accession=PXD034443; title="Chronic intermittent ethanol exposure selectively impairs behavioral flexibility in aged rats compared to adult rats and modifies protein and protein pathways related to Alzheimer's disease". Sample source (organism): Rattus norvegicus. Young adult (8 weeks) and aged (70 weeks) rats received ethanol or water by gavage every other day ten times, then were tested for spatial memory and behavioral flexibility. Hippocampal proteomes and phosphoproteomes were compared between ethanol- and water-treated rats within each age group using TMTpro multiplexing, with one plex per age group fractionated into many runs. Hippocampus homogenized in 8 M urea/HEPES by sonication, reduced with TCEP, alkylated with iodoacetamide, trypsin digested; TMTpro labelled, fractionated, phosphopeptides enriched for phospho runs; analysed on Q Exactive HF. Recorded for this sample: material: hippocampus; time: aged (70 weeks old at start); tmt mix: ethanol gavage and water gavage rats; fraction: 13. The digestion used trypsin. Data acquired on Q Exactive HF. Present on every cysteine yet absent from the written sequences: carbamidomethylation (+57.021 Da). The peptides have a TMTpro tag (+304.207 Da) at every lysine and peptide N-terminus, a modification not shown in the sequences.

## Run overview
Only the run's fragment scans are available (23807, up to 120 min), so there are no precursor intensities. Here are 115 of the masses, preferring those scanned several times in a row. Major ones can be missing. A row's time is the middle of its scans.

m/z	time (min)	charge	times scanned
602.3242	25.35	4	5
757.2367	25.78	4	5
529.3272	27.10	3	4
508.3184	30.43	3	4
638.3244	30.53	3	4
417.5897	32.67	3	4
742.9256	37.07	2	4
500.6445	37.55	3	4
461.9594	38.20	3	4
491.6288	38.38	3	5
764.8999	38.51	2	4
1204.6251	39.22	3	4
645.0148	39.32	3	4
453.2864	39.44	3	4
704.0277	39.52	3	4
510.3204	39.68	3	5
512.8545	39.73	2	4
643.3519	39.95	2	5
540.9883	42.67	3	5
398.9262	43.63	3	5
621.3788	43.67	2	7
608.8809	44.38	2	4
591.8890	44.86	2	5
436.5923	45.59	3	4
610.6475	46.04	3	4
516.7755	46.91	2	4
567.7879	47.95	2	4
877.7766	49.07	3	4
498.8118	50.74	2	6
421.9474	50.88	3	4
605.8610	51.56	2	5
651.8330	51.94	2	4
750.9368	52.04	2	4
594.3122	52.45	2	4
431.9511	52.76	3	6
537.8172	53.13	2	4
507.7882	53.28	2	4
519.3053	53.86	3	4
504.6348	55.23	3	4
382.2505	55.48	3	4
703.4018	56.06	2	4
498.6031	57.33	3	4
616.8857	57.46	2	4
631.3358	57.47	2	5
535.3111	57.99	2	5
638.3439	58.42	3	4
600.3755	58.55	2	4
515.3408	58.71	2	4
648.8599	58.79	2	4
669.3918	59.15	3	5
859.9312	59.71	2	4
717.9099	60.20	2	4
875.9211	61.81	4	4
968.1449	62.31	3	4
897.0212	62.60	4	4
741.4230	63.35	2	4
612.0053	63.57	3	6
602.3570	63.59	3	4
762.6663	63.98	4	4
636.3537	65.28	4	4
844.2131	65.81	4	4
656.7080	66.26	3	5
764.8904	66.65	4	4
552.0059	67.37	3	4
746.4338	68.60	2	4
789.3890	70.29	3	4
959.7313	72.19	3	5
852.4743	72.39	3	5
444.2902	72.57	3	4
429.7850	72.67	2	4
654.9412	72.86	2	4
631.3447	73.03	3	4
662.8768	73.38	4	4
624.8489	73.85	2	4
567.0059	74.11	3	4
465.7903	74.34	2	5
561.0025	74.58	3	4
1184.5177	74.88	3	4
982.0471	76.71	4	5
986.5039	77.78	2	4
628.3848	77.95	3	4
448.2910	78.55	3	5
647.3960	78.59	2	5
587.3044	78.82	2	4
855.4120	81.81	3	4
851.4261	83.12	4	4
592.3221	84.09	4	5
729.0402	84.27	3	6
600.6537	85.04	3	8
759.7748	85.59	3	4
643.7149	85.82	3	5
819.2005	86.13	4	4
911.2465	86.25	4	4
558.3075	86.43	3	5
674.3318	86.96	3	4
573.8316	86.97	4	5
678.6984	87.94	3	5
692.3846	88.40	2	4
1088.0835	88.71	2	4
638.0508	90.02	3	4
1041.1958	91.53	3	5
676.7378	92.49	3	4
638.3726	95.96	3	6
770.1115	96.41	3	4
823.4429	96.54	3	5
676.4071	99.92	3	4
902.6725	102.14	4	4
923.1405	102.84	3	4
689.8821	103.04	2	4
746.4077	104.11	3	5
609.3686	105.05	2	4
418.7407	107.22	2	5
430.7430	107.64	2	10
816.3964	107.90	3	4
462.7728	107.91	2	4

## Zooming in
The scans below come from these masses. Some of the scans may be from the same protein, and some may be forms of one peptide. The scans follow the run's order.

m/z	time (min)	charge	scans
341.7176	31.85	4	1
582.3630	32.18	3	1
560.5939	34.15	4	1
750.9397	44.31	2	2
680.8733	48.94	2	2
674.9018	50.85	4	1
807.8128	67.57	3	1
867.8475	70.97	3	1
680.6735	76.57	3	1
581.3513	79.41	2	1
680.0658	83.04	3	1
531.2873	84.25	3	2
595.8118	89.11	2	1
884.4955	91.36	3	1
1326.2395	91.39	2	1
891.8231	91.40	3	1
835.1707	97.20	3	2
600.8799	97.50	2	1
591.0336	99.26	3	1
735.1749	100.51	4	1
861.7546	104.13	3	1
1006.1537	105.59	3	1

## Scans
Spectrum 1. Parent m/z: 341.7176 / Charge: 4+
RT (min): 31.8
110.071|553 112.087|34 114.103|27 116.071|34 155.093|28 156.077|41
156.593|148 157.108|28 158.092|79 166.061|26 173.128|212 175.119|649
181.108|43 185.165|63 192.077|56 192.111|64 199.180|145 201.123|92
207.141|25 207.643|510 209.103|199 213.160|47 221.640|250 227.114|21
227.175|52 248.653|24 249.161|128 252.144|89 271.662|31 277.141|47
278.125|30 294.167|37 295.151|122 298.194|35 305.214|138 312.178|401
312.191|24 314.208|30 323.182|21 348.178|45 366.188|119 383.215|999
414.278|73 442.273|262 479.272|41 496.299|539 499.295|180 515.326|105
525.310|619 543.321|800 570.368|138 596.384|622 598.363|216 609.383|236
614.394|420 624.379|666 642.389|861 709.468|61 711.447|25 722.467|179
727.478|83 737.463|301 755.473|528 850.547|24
Proposed peptides:
  HTVLIIAHR, 99%
From: ABC-type oligopeptide transporter ABCB9 (Abcb9, Q9QYJ4)
Assigned peaks:
ion	m/z
immonium H	110.071
immonium R-NH3	112.087
y2++	156.593
y1-H2O+	157.108
y1-NH3+	158.092
int. TV-CO	173.128
y1+	175.119
int. AH-CO	181.108
int. VL-CO	185.165
y3++	192.111
int. LI-CO	199.180
int. TV	201.123
int. AH	209.103
int. VL	213.160
b1++	221.640
int. LI	227.175
y4++	248.653
y2-H2O+	294.167
y2-NH3+	295.151
intact tag	305.214
y2+	312.178
int. TVL	314.208
y3-NH3+	366.188
y3+	383.215
a1+	414.278
b1+	442.273
y4-NH3+	479.272
y4+	496.299
a2+	515.326
b2-H2O+	525.310
b2+	543.321
y5+	609.383
a3+	614.394
b3-H2O+	624.379
b3+	642.389
y6+	722.467
a4+	727.478
b4-H2O+	737.463
b4+	755.473
b5-H2O+	850.547

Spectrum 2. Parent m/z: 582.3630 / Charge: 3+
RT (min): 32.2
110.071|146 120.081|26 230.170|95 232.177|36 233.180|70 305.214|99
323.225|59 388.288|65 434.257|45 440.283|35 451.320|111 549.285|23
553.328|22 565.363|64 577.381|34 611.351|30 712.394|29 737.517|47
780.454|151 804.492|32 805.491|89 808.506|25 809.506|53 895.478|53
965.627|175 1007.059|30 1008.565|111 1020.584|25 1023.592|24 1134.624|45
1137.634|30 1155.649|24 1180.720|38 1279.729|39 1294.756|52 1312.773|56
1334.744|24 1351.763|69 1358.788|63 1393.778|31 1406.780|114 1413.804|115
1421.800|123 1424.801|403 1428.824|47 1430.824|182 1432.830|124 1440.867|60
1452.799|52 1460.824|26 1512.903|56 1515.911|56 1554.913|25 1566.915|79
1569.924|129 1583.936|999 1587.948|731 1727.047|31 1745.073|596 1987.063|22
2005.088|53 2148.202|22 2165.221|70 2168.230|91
Proposed peptides:
  KLDSQNK, 90%
From: Autophagy related 2B (Atg2b, F1MAF8)
Assigned peaks:
ion	m/z
intact tag	305.214
y1+	451.320
y2+	565.363
b1+	737.517
y4+	780.454
y5+	895.478
b3+	965.627
y6+	1008.565
b5+	1180.720
b6+	1294.756
parent+	1745.073

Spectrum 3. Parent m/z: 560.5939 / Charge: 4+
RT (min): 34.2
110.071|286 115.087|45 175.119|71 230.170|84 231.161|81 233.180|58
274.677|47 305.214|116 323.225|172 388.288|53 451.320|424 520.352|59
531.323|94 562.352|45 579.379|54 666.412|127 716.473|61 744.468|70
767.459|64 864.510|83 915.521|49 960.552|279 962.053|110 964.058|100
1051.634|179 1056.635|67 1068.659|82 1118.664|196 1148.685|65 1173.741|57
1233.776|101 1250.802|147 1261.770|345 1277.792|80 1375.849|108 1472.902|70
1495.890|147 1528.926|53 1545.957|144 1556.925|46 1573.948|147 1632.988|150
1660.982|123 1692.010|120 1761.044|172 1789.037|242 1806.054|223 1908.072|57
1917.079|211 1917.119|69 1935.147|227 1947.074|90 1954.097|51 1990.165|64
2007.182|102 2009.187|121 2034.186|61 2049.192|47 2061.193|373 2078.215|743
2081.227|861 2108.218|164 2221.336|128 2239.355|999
Proposed peptides:
  RSPVPARPLPPTSQK, 99%
From: LSM14A mRNA processing body assembly factor (Lsm14a, A0A0G2JUK2)
Assigned peaks:
ion	m/z
b1++	231.161
b2++	274.677
intact tag	305.214
y1+	451.320
a2+	520.352
b2-NH3+	531.323
y2-NH3+	562.352
y2+	579.379
y3+	666.412
a4+	716.473
b4+	744.468
y4+	767.459
y5+	864.510
b7-NH3+	1051.634
y7-H2O+	1056.635
b7+	1068.659
b8-NH3+	1148.685
b9-NH3+	1261.770
b10+	1375.849
b11+	1472.902
y11+	1495.890
a12+	1545.957
b12-NH3+	1556.925
b12+	1573.948
a13+	1632.988
b13+	1660.982
y13+	1692.010
y14-H2O+	1761.044
b14+	1789.037
parent+	2239.355

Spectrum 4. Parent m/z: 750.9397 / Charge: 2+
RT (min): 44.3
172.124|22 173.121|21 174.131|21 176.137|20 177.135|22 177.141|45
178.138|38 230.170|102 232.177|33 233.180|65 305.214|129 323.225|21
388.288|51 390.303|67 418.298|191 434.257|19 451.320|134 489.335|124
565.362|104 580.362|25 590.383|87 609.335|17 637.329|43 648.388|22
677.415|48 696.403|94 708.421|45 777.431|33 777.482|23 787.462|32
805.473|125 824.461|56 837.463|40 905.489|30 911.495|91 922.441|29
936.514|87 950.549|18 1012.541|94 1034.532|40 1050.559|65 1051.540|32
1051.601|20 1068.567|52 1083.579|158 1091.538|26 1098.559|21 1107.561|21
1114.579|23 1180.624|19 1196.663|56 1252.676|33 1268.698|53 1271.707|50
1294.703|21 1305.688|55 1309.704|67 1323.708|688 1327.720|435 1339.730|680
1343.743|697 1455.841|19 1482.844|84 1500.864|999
Proposed peptides:
  LATSQMNK, 99%
From: Autophagy related 2B (Atg2b, F1MAF8)
Assigned peaks:
ion	m/z
intact tag	305.214
a1+	390.303
b1+	418.298
y1+	451.320
b2+	489.335
y2+	565.362
b3+	590.383
b4+	677.415
y3+	696.403
a5+	777.482
b5-H2O+	787.462
b5+	805.473
y4+	824.461
y5+	911.495
b6+	936.514
y6+	1012.541
b7+	1050.559
y7+	1083.579
parent+	1500.864

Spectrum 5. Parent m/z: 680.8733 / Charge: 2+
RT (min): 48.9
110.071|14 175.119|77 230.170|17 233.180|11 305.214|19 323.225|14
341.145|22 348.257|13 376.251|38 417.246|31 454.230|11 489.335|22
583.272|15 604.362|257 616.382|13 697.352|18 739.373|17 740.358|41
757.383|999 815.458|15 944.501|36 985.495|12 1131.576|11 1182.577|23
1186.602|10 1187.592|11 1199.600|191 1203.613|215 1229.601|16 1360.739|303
Proposed peptides:
  ALDPGGELER, 99%
From: Vacuolar ATPase assembly protein VMA12 (Vma12, Q5BK13)
Assigned peaks:
ion	m/z
y1+	175.119
intact tag	305.214
int. PGGE	341.145
a1+	348.257
b1+	376.251
y3+	417.246
int. PGGEL	454.230
b2+	489.335
int. PGGELE	583.272
b3+	604.362
y7-H2O+	739.373
y7-NH3+	740.358
y7+	757.383
b6+	815.458
b7+	944.501
y9+	985.495
parent+	1360.739

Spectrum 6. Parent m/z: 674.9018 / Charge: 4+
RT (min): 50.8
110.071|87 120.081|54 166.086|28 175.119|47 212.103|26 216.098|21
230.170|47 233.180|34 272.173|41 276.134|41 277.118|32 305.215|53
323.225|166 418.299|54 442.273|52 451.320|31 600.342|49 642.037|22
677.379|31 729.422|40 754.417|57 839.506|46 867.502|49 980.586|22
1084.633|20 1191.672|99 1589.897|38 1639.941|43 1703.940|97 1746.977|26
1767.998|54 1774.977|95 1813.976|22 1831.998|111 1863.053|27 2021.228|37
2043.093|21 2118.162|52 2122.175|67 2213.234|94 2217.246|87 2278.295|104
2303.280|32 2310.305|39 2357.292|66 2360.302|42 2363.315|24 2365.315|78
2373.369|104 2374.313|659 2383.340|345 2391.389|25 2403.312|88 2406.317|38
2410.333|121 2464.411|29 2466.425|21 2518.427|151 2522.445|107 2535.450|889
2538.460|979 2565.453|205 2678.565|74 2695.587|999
Proposed peptides: none found

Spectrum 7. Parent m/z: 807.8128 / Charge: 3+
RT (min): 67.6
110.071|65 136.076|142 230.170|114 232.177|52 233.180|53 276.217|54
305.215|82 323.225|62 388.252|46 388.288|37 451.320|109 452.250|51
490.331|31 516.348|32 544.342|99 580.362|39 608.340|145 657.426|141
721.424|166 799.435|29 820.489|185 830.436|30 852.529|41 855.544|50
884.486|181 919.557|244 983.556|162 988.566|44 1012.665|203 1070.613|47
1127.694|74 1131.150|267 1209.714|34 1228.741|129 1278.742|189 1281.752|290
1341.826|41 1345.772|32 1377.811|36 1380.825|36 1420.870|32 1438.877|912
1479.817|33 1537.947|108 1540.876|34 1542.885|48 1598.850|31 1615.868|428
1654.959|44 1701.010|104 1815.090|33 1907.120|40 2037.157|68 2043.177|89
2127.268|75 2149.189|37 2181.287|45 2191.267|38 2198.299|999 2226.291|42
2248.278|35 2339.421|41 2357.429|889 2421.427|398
Proposed peptides:
  M[Oxidation]GVIYVPLTDKEK, 99%
From: Protein-L-isoaspartate(D-aspartate) O-methyltransferase (Pcmt1, P22062)
Assigned peaks:
ion	m/z
immonium Y	136.076
intact tag	305.215
y1+	451.320
b1+	452.250
b3-CH4SO+	544.342
y2+	580.362
b3+	608.340
b4-CH4SO+	657.426
b4+	721.424
b5-CH4SO+	820.489
b5+	884.486
b6-CH4SO+	919.557
b6+	983.556
int. PLTDKE	988.566
y3+	1012.665
y4+	1127.694
y5+	1228.741
y6+	1341.826
b10-CH4SO+	1345.772
y7-H2O+	1420.870
y7+	1438.877
y8+	1537.947
y9+	1701.010
b12-CH4SO+	1907.120
parent+	2421.427

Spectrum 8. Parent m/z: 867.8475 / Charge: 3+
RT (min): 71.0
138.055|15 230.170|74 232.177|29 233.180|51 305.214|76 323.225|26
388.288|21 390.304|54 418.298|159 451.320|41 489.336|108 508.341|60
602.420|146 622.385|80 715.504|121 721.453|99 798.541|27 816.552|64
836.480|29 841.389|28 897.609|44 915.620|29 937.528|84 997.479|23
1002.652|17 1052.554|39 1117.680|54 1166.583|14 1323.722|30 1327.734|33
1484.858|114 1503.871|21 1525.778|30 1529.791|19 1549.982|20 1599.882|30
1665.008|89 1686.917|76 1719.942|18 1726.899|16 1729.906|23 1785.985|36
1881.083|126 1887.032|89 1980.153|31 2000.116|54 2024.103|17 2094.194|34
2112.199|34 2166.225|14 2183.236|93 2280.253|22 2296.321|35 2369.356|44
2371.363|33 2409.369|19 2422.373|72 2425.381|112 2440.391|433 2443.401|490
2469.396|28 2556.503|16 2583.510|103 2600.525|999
Proposed peptides:
  IALITVSDKDTDVNGK, 99%
From: Protocadherin 9 (Pcdh9, A0A8I5ZK96)
Assigned peaks:
ion	m/z
intact tag	305.214
a1+	390.304
b1+	418.298
y1+	451.320
b2+	489.336
y2+	508.341
b3+	602.420
y3+	622.385
b4+	715.504
y4+	721.453
b5-H2O+	798.541
b5+	816.552
y5+	836.480
b6-H2O+	897.609
b6+	915.620
y6+	937.528
b7+	1002.652
y7+	1052.554
b8+	1117.680
y8+	1484.858
b9+	1549.982
y9+	1599.882
b10+	1665.008
y10+	1686.917
y11+	1785.985
b12+	1881.083
y12+	1887.032
b13+	1980.153
y13+	2000.116
b14+	2094.194
y15-H2O+	2166.225

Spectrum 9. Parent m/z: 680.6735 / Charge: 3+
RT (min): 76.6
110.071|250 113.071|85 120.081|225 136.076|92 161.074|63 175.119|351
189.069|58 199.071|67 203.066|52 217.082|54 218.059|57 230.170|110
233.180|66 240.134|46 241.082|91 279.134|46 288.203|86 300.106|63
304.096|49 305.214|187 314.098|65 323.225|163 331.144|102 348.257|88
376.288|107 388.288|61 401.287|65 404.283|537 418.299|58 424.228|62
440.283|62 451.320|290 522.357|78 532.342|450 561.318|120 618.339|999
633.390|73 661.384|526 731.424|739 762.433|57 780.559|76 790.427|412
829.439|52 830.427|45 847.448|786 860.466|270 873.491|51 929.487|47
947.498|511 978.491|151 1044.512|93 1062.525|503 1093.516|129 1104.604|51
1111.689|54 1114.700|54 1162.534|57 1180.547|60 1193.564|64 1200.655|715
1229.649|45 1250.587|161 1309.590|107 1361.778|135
Proposed peptides:
  VQEEGMDSEIGCLIR, 99%
From: PH domain leucine-rich repeat protein phosphatase 1 (Phlpp1, Q9WTR8)
Assigned peaks:
ion	m/z
int. GM-CO	161.074
y1+	175.119
int. GM	189.069
int. SE-H2O	199.071
int. DS	203.066
int. SE	217.082
int. GC	218.059
y2+	288.203
int. GMD	304.096
intact tag	305.214
int. IGC	331.144
a1+	376.288
y3+	401.287
b1+	404.283
b2+	532.342
y4+	561.318
y5+	618.339
a3+	633.390
b3+	661.384
y6+	731.424
a4+	762.433
b4+	790.427
b5-H2O+	829.439
b5-NH3+	830.427
b5+	847.448
y7+	860.466
y8-H2O+	929.487
y8+	947.498
b6+	978.491
y9-H2O+	1044.512
y9+	1062.525
b7+	1093.516
b8-H2O+	1162.534
b8+	1180.547
y10+	1193.564
y11+	1250.587
b9+	1309.590

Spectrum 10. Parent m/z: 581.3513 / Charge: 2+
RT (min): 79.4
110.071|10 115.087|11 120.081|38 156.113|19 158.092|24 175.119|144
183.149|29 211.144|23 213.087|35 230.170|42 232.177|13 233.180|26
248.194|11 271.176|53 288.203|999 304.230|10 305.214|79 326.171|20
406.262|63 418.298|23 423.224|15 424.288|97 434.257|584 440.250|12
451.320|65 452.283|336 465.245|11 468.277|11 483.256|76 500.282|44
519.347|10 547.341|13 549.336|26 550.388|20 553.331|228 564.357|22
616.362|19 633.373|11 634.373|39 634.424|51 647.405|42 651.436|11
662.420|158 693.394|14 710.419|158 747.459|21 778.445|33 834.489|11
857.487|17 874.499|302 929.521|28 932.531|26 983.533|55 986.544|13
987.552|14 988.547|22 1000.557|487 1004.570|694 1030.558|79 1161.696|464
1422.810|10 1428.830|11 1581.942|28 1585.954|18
Proposed peptides:
  FPIPDLR, 85%
  FPLPDIR, 5%
The I/L forms fit the peaks equally well.
From: Autophagy related 2B (Atg2b, F1MAF8)
Assigned peaks under the best match:
ion	m/z
immonium F	120.081
y1-NH3+	158.092
y1+	175.119
int. PI-CO	183.149
int. PI	211.144
int. PD	213.087
y2-NH3+	271.176
y2+	288.203
intact tag	305.214
int. IPD	326.171
int. PIPD	423.224
a1+	424.288
b1+	452.283
y4-NH3+	483.256
y4+	500.282
b2+	549.336
a3+	634.424
b3+	662.420
y6-NH3+	693.394
y6+	710.419
b5+	874.499
parent+	1161.696

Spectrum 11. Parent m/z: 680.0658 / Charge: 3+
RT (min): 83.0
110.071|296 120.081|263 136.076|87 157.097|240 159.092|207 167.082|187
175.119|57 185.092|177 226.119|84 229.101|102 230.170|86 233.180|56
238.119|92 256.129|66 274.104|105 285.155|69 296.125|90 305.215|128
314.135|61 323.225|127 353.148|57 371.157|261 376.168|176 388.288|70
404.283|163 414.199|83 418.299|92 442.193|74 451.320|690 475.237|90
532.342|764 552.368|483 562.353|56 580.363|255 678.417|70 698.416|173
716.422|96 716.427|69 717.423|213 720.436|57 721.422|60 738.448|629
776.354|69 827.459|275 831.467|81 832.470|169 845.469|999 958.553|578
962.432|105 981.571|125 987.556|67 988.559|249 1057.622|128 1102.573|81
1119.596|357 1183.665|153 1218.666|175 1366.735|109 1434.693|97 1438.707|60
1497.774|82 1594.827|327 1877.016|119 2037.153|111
Proposed peptides:
  VQPSELVGSVWTK, 99%
From: Son of sevenless homolog 1 (Drosophila) (Sos1, A6H9Q3)
Assigned peaks:
ion	m/z
int. VG	157.097
immonium W	159.092
int. PS-H2O	167.082
int. PS	185.092
int. QP	226.119
int. PSE-H2O	296.125
intact tag	305.215
int. PSE	314.135
b1+	404.283
int. QPSE	442.193
y1+	451.320
b2+	532.342
y2+	552.368
b4-H2O+	698.416
b4+	716.427
y3-H2O+	720.436
y3-NH3+	721.422
y3+	738.448
b5-H2O+	827.459
b5+	845.469
b6+	958.553
y6+	981.571
b7+	1057.622
b9-H2O+	1183.665

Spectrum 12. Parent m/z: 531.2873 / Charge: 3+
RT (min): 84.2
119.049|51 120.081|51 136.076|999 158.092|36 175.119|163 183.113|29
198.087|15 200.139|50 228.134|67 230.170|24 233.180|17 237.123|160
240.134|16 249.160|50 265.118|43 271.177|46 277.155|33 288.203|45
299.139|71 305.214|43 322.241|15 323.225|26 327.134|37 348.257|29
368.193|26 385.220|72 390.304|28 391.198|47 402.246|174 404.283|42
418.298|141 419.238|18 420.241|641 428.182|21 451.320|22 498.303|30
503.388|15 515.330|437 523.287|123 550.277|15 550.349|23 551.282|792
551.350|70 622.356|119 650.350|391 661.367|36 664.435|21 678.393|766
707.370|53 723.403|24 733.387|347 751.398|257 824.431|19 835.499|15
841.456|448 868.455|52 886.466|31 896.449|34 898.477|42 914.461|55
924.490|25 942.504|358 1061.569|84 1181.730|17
Proposed peptides:
  DMVTYYLNLR, 99%
From: Acid sphingomyelinase-like phosphodiesterase (Smpdl3b, Q4V7D9)
Assigned peaks:
ion	m/z
immonium Y	136.076
y1-NH3+	158.092
y1+	175.119
int. LN-CO	200.139
int. LN	228.134
int. TY-CO	237.123
int. YL-CO	249.160
int. TY	265.118
y2-NH3+	271.177
int. YL	277.155
y2+	288.203
int. YY-CO	299.139
intact tag	305.214
int. YY	327.134
y3-NH3+	385.220
int. YLN	391.198
y3+	402.246
b1+	420.241
int. TYY	428.182
y4-NH3+	498.303
y4+	515.330
a2+	523.287
b2+	551.282
a3+	622.356
b3+	650.350
y5-NH3+	661.367
y5+	678.393
a4+	723.403
b4-H2O+	733.387
b4+	751.398
y6-NH3+	824.431
y6+	841.456
a5+	886.466
b5-H2O+	896.449
b5+	914.461
y7-H2O+	924.490
y7+	942.504

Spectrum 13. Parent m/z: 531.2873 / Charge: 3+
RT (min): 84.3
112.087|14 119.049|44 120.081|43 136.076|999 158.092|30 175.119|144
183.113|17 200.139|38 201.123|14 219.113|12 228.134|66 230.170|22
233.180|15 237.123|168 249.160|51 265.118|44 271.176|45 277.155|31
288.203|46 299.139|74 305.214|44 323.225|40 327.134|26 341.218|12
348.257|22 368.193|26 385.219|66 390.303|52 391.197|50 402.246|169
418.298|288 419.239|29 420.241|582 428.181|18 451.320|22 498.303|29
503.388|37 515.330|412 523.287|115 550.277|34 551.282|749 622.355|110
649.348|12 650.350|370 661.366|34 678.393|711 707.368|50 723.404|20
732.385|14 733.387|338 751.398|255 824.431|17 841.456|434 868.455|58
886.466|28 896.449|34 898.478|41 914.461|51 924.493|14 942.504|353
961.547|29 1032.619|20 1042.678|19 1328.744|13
Same precursor as scan 12 and at about the same time. The peaks in common include scan 12's b5+, y1+, y2+, y3+, y4+, y5+, y6+ and y7+.
Proposed peptides:
  DMVTYYLNLR, 99%
From: Acid sphingomyelinase-like phosphodiesterase (Smpdl3b, Q4V7D9)
Assigned peaks:
ion	m/z
immonium R-NH3	112.087
immonium Y	136.076
y1-NH3+	158.092
y1+	175.119
int. VT-H2O	183.113
int. LN-CO	200.139
int. VT	201.123
int. LN	228.134
int. TY-CO	237.123
int. YL-CO	249.160
int. TY	265.118
y2-NH3+	271.176
int. YL	277.155
y2+	288.203
int. YY-CO	299.139
intact tag	305.214
int. YY	327.134
int. LNL	341.218
y3-NH3+	385.219
int. YLN	391.197
y3+	402.246
b1+	420.241
int. TYY	428.181
y4-NH3+	498.303
y4+	515.330
a2+	523.287
b2+	551.282
a3+	622.355
b3+	650.350
y5-NH3+	661.366
y5+	678.393
a4+	723.404
b4-H2O+	733.387
b4+	751.398
y6-NH3+	824.431
y6+	841.456
a5+	886.466
b5-H2O+	896.449
b5+	914.461
y7-H2O+	924.493
y7+	942.504

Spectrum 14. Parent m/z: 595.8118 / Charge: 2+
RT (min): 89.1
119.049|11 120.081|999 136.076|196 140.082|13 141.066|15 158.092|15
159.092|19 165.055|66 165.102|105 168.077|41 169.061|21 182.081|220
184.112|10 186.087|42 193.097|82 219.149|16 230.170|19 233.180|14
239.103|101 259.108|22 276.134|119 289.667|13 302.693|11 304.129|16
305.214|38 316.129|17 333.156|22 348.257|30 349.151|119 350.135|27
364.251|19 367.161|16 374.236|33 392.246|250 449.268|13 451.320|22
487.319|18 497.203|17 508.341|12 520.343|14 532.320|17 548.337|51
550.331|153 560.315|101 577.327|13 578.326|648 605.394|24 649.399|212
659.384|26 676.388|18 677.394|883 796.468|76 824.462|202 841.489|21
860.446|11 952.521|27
Proposed peptides:
  SWVFQGY, 99%
From: Glutamine amidotransferase-like class 1 domain-containing protein 1 (Gatd1, M0R4Z8)
Assigned peaks:
ion	m/z
immonium F	120.081
immonium Y	136.076
int. QG-CO	158.092
immonium W	159.092
y1+	182.081
int. QG	186.087
y2+	239.103
int. FQ	276.134
intact tag	305.214
int. FQG	333.156
y3-H2O+	349.151
y3-NH3+	350.135
a1+	364.251
y3+	367.161
b1+	392.246
y4-NH3+	497.203
a2+	550.331
b2-H2O+	560.315
b2+	578.326
a3+	649.399
b3-H2O+	659.384
b3+	677.394
a4+	796.468
b4+	824.462
b5+	952.521

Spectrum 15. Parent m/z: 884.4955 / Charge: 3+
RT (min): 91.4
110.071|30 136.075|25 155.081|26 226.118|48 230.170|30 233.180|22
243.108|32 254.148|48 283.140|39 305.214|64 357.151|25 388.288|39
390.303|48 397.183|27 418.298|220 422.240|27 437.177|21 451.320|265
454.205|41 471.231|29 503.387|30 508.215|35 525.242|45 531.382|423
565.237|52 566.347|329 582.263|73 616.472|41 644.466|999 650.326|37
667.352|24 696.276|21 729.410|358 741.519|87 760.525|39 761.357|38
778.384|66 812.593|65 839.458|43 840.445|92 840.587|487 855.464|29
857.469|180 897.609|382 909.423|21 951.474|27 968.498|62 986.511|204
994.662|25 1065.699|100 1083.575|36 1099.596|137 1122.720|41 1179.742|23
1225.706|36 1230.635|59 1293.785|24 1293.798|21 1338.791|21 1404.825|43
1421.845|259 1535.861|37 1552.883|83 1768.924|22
Proposed peptides:
  LILPVGPAGGNQMLEQYDK, 99%
From: Protein-L-isoaspartate(D-aspartate) O-methyltransferase (Pcmt1, P22062)
Assigned peaks:
ion	m/z
immonium Y	136.075
int. GP	155.081
int. GPA	226.118
int. NQ	243.108
int. PVG	254.148
int. GPAG	283.140
intact tag	305.214
int. GGNQ	357.151
a1+	390.303
int. PAGGN	397.183
b1+	418.298
int. PVGPA	422.240
y1+	451.320
a2+	503.387
int. PAGGNQ	525.242
b2+	531.382
y2+	566.347
a3+	616.472
b3+	644.466
y3+	729.410
b4+	741.519
a5+	812.593
y4-H2O+	839.458
y4-NH3+	840.445
b5+	840.587
y4+	857.469
b6+	897.609
y5-H2O+	968.498
y5+	986.511
b7+	994.662
b8+	1065.699
y6+	1099.596
b9+	1122.720
b10+	1179.742
y7+	1230.635
b11+	1293.785
b12-NH3+	1404.825
b12+	1421.845
b13-NH3+	1535.861
b13+	1552.883

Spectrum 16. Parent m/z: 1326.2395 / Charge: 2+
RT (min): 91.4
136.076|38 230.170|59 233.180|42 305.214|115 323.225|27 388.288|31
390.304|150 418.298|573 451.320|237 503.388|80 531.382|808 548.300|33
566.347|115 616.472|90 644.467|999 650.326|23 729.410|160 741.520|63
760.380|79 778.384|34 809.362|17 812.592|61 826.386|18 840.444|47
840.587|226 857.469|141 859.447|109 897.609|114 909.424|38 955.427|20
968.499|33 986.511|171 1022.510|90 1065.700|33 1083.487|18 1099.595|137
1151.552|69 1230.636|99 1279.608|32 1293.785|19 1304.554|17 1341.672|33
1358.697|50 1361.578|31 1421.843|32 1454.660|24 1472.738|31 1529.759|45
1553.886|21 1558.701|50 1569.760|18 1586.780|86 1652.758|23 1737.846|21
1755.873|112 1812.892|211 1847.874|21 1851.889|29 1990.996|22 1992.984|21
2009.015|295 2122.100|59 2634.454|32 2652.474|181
Same neutral mass as scan 15, in a different charge state and at about the same time. Recurring here: that scan's b12+, y1+, y2+, y3+, y4+, y5+, y6+ and y7+.
Proposed peptides:
  LILPVGPAGGNQMLEQYDK, 99%
From: Protein-L-isoaspartate(D-aspartate) O-methyltransferase (Pcmt1, P22062)
Assigned peaks:
ion	m/z
immonium Y	136.076
intact tag	305.214
a1+	390.304
b1+	418.298
y1+	451.320
a2+	503.388
b2+	531.382
y2+	566.347
a3+	616.472
b3+	644.467
y3+	729.410
b4+	741.520
a5+	812.592
y4-NH3+	840.444
b5+	840.587
y4+	857.469
b6+	897.609
y5-H2O+	968.499
y5+	986.511
b8+	1065.700
y6+	1099.595
y7+	1230.636
b11+	1293.785
y8-NH3+	1341.672
y8+	1358.697
b12+	1421.843
y9+	1472.738
y10+	1529.759
y11-NH3+	1569.760
y11+	1586.780
y13-NH3+	1737.846
y16-NH3+	1990.996

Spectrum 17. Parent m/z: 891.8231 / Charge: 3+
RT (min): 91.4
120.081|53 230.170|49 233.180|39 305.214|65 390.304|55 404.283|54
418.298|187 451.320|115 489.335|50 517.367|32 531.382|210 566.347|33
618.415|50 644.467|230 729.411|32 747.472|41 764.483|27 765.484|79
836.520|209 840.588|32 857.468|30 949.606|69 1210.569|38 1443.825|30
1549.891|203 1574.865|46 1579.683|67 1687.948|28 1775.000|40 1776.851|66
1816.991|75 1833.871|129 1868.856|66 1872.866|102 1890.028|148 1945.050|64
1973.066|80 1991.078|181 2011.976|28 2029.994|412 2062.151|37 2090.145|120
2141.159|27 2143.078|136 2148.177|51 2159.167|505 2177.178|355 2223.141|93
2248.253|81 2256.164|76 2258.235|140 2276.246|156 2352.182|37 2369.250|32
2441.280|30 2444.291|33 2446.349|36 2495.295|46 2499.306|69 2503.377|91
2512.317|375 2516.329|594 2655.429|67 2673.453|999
Proposed peptides: unassigned

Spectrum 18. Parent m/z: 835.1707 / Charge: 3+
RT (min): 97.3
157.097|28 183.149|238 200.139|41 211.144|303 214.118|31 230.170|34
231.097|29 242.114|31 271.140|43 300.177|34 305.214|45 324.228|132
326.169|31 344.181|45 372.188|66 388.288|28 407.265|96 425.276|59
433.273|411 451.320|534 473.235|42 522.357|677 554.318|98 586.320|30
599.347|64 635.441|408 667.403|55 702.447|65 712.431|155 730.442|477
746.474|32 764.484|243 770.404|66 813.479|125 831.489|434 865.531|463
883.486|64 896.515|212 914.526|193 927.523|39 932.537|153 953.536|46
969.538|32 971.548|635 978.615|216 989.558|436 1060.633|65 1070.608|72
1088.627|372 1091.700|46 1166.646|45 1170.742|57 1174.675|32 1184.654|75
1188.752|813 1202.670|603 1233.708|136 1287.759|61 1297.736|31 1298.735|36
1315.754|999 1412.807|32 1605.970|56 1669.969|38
Proposed peptides:
  QPSITTGVNIPIITELAK, 99%
From: Calcium-activated potassium channel subunit alpha-1 (Kcnma1, Q62976)
Assigned peaks:
ion	m/z
int. GV	157.097
int. IP-CO	183.149
int. IP	211.144
int. VN	214.118
int. TE	231.097
int. GVN	271.140
intact tag	305.214
int. IPI	324.228
int. ITE-H2O	326.169
int. ITE	344.181
int. TGVN	372.188
int. PIIT	425.276
b1+	433.273
y1+	451.320
y2+	522.357
int. PIITE	554.318
b3-H2O+	599.347
y3+	635.441
int. PIITEL	667.403
a4+	702.447
b4-H2O+	712.431
b4+	730.442
y4-H2O+	746.474
y4+	764.484
b5-H2O+	813.479
b5+	831.489
y5+	865.531
b6-H2O+	914.526
b6+	932.537
b7-H2O+	971.548
y6+	978.615
b7+	989.558
a8+	1060.633
b8-H2O+	1070.608
b8+	1088.627
y7+	1091.700
y8-H2O+	1170.742
a9+	1174.675
b9-H2O+	1184.654
y8+	1188.752
b9+	1202.670
a10+	1287.759
b10-H2O+	1297.736
b10-NH3+	1298.735
b10+	1315.754
b11+	1412.807

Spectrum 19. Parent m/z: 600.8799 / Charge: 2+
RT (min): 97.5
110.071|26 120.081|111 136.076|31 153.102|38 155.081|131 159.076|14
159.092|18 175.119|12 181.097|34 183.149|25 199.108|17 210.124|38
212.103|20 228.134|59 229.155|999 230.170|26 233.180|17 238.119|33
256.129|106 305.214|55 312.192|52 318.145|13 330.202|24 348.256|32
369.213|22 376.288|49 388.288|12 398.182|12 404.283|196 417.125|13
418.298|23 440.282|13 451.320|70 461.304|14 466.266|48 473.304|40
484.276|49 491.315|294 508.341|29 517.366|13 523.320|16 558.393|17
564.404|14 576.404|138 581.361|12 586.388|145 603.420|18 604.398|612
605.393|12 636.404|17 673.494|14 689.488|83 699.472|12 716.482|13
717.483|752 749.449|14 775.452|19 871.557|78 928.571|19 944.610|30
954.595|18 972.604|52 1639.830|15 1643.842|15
Proposed peptides:
  VSILPGTPL, 99%
From: Calcium-activated potassium channel subunit alpha-1 (Kcnma1, Q62976)
Assigned peaks:
ion	m/z
int. PG	155.081
int. GT	159.076
int. TP-H2O	181.097
int. TP	199.108
y2+	229.155
int. PGT-H2O	238.119
int. PGT	256.129
intact tag	305.214
y3-H2O+	312.192
y3+	330.202
y4-H2O+	369.213
a1+	376.288
b1+	404.283
y5-H2O+	466.266
b2-H2O+	473.304
y5+	484.276
b2+	491.315
a3+	576.404
b3-H2O+	586.388
b3+	604.398
a4+	689.488
b4-H2O+	699.472
b4+	717.483
b6+	871.557
a7+	944.610
b7-H2O+	954.595
b7+	972.604

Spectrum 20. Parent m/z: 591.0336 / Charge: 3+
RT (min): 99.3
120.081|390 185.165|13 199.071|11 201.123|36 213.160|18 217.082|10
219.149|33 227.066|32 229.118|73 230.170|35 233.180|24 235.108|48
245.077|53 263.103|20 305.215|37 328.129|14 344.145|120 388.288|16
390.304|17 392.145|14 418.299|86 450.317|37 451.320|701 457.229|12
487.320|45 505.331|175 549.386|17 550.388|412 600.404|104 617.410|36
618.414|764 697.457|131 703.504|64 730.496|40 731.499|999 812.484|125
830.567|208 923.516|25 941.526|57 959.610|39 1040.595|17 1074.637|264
Proposed peptides:
  LSLIVEDFVK, 99%
From: Glutamine amidotransferase-like class 1 domain-containing protein 1 (Gatd1, M0R4Z8)
Assigned peaks:
ion	m/z
immonium F	120.081
int. IV-CO	185.165
int. SL	201.123
int. IV	213.160
int. ED-CO	217.082
int. ED-H2O	227.066
int. VE	229.118
int. DF-CO	235.108
int. ED	245.077
int. DF	263.103
intact tag	305.215
int. VED	344.145
a1+	390.304
int. EDF	392.145
b1+	418.299
y1+	451.320
int. IVED	457.229
b2-H2O+	487.320
b2+	505.331
y2+	550.388
b3-H2O+	600.404
b3+	618.414
y3+	697.457
a4+	703.504
b4+	731.499
y4+	812.484
b5+	830.567
y5-H2O+	923.516
y5+	941.526
b6+	959.610
y6+	1040.595
b7+	1074.637

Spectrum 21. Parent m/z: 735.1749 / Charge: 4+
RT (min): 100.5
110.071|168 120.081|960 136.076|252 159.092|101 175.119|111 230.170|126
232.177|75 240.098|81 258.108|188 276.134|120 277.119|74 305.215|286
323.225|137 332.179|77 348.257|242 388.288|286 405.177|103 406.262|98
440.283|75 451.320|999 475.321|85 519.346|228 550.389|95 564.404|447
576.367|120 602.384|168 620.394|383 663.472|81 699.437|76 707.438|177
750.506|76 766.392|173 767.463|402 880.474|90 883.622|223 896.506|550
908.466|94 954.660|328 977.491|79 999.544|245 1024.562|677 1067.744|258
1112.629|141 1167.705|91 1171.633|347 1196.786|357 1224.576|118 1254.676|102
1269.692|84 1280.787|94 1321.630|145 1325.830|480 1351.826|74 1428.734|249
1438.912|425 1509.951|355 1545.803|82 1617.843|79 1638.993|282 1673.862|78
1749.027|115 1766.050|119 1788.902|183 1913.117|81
Proposed peptides:
  TITFEQFQEALEELAKK, 99%
From: Tubulin polymerization-promoting protein (Tppp, D3ZQL7)
Assigned peaks:
ion	m/z
immonium F	120.081
int. EQ-H2O	240.098
int. EQ	258.108
int. QF	276.134
int. FE	277.119
intact tag	305.215
int. FEQ	405.177
b1+	406.262
y1+	451.320
b2+	519.346
b3-H2O+	602.384
b3+	620.394
b4+	767.463
y2+	883.622
b5+	896.506
y3+	954.660
b6+	1024.562
y4+	1067.744
b7+	1171.633
y5+	1196.786
y6+	1325.830
b9+	1428.734
y7+	1438.912
y8+	1509.951
y9+	1638.993
y10-H2O+	1749.027

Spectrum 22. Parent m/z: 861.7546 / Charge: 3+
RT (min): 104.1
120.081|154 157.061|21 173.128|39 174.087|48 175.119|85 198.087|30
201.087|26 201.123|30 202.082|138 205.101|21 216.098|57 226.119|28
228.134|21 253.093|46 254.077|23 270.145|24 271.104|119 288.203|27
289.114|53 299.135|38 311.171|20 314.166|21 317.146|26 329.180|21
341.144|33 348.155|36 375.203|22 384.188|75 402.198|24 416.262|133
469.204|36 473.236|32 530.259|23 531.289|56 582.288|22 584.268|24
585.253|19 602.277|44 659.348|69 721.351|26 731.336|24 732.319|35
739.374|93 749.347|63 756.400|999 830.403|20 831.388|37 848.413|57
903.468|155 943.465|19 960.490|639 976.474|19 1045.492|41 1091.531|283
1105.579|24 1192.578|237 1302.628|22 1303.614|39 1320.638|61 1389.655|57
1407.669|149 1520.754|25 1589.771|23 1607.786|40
Proposed peptides: none found

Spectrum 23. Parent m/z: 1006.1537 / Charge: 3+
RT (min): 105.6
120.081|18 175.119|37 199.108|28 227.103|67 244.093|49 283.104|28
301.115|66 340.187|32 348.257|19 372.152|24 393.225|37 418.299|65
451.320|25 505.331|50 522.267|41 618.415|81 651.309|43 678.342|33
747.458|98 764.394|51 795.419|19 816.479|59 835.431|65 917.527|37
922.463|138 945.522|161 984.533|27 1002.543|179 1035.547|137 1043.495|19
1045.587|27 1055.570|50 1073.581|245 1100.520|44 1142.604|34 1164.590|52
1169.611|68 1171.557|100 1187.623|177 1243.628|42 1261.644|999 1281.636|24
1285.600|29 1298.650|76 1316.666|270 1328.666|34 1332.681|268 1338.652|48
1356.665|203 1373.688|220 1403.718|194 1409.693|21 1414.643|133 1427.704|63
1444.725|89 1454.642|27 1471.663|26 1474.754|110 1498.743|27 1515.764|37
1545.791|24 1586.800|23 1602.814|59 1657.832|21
Proposed peptides:
  LSLES[Phospho]EGANEGAAAAPELSALEEAFR, 99%
From: Tubulin polymerization-promoting protein (Tppp, D3ZQL7)
Assigned peaks:
ion	m/z
immonium F	120.081
y1+	175.119
int. PE-CO	199.108
int. PE	227.103
int. NE	244.093
int. NEG-H2O	283.104
int. NEG	301.115
int. PEL	340.187
int. EGAN	372.152
y3+	393.225
b1+	418.299
b2+	505.331
y4+	522.267
b3+	618.415
y5+	651.309
b4+	747.458
y6+	764.394
b5-H3PO4+	816.479
y7+	835.431
y8+	922.463
b6-H3PO4+	945.522
b7-H3PO4+	1002.543
y9+	1035.547
b6+	1043.495
b8-H3PO4+	1073.581
b7+	1100.520
y10+	1164.590
b8+	1171.557
b9-H3PO4+	1187.623
y11-H2O+	1243.628
y11+	1261.644
b9+	1285.600
b10-H3PO4+	1316.666
y12+	1332.681
b11-H3PO4+	1373.688
y13+	1403.718
b10+	1414.643
b12-H3PO4+	1444.725
b11-NH3+	1454.642
b11+	1471.663
y14+	1474.754
b13-H3PO4+	1515.764
y15+	1545.791
b14-H3PO4+	1586.800
y16+	1602.814
b15-H3PO4+	1657.832

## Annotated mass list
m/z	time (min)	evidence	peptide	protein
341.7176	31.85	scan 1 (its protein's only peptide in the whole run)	HTVLIIAHR	Abcb9 (rests on one peptide)
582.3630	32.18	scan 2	KLDSQNK	Atg2b
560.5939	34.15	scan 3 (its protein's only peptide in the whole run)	RSPVPARPLPPTSQK	Lsm14a (rests on one peptide)
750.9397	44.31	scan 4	LATSQMNK	Atg2b
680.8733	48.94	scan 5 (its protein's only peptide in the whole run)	ALDPGGELER	Vma12 (rests on one peptide)
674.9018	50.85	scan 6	unknown	-
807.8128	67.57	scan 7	M[Oxidation]GVIYVPLTDKEK	Pcmt1
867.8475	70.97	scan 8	IALITVSDKDTDVNGK	Pcdh9
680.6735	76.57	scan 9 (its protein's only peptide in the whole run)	VQEEGMDSEIGCLIR	Phlpp1 (rests on one peptide)
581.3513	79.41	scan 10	FPIPDLR	Atg2b
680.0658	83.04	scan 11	VQPSELVGSVWTK	Sos1
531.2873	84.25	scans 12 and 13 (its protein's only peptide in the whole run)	DMVTYYLNLR	Smpdl3b (rests on one peptide)
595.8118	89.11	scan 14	SWVFQGY	Gatd1
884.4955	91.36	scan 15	LILPVGPAGGNQMLEQYDK	Pcmt1
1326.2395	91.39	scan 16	LILPVGPAGGNQMLEQYDK	Pcmt1
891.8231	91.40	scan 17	unknown	-
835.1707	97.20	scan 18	QPSITTGVNIPIITELAK	Kcnma1
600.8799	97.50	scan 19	VSILPGTPL	Kcnma1
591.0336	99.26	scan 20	LSLIVEDFVK	Gatd1
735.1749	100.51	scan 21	TITFEQFQEALEELAKK	Tppp
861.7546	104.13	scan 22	unknown	-
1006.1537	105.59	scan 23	LSLES[Phospho]EGANEGAAAAPELSALEEAFR	Tppp

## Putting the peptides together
- Scans 2, 4 and 10: 3 peptides of Autophagy related 2B (Atg2b, F1MAF8). These scans cover residues 755-761, 1039-1045 and 1653-1660 of its 2076 residues.
- Scans 7, 15 and 16: 2 peptides of Protein-L-isoaspartate(D-aspartate) O-methyltransferase (Pcmt1, P22062). These scans cover residues 179-197 and 209-221 of its 227 residues.
- Scans 14 and 20: 2 peptides of Glutamine amidotransferase-like class 1 domain-containing protein 1 (Gatd1, M0R4Z8). These scans cover residues 204-210 and 229-238 of its 284 residues.
- Scans 18 and 19: 2 peptides of Calcium-activated potassium channel subunit alpha-1 (Kcnma1, Q62976). These scans cover residues 846-854 and 937-954 of its 1209 residues.
- Scans 21 and 23: 2 peptides of Tubulin polymerization-promoting protein (Tppp, D3ZQL7). These scans cover residues 30-55 and 109-125 of its 218 residues.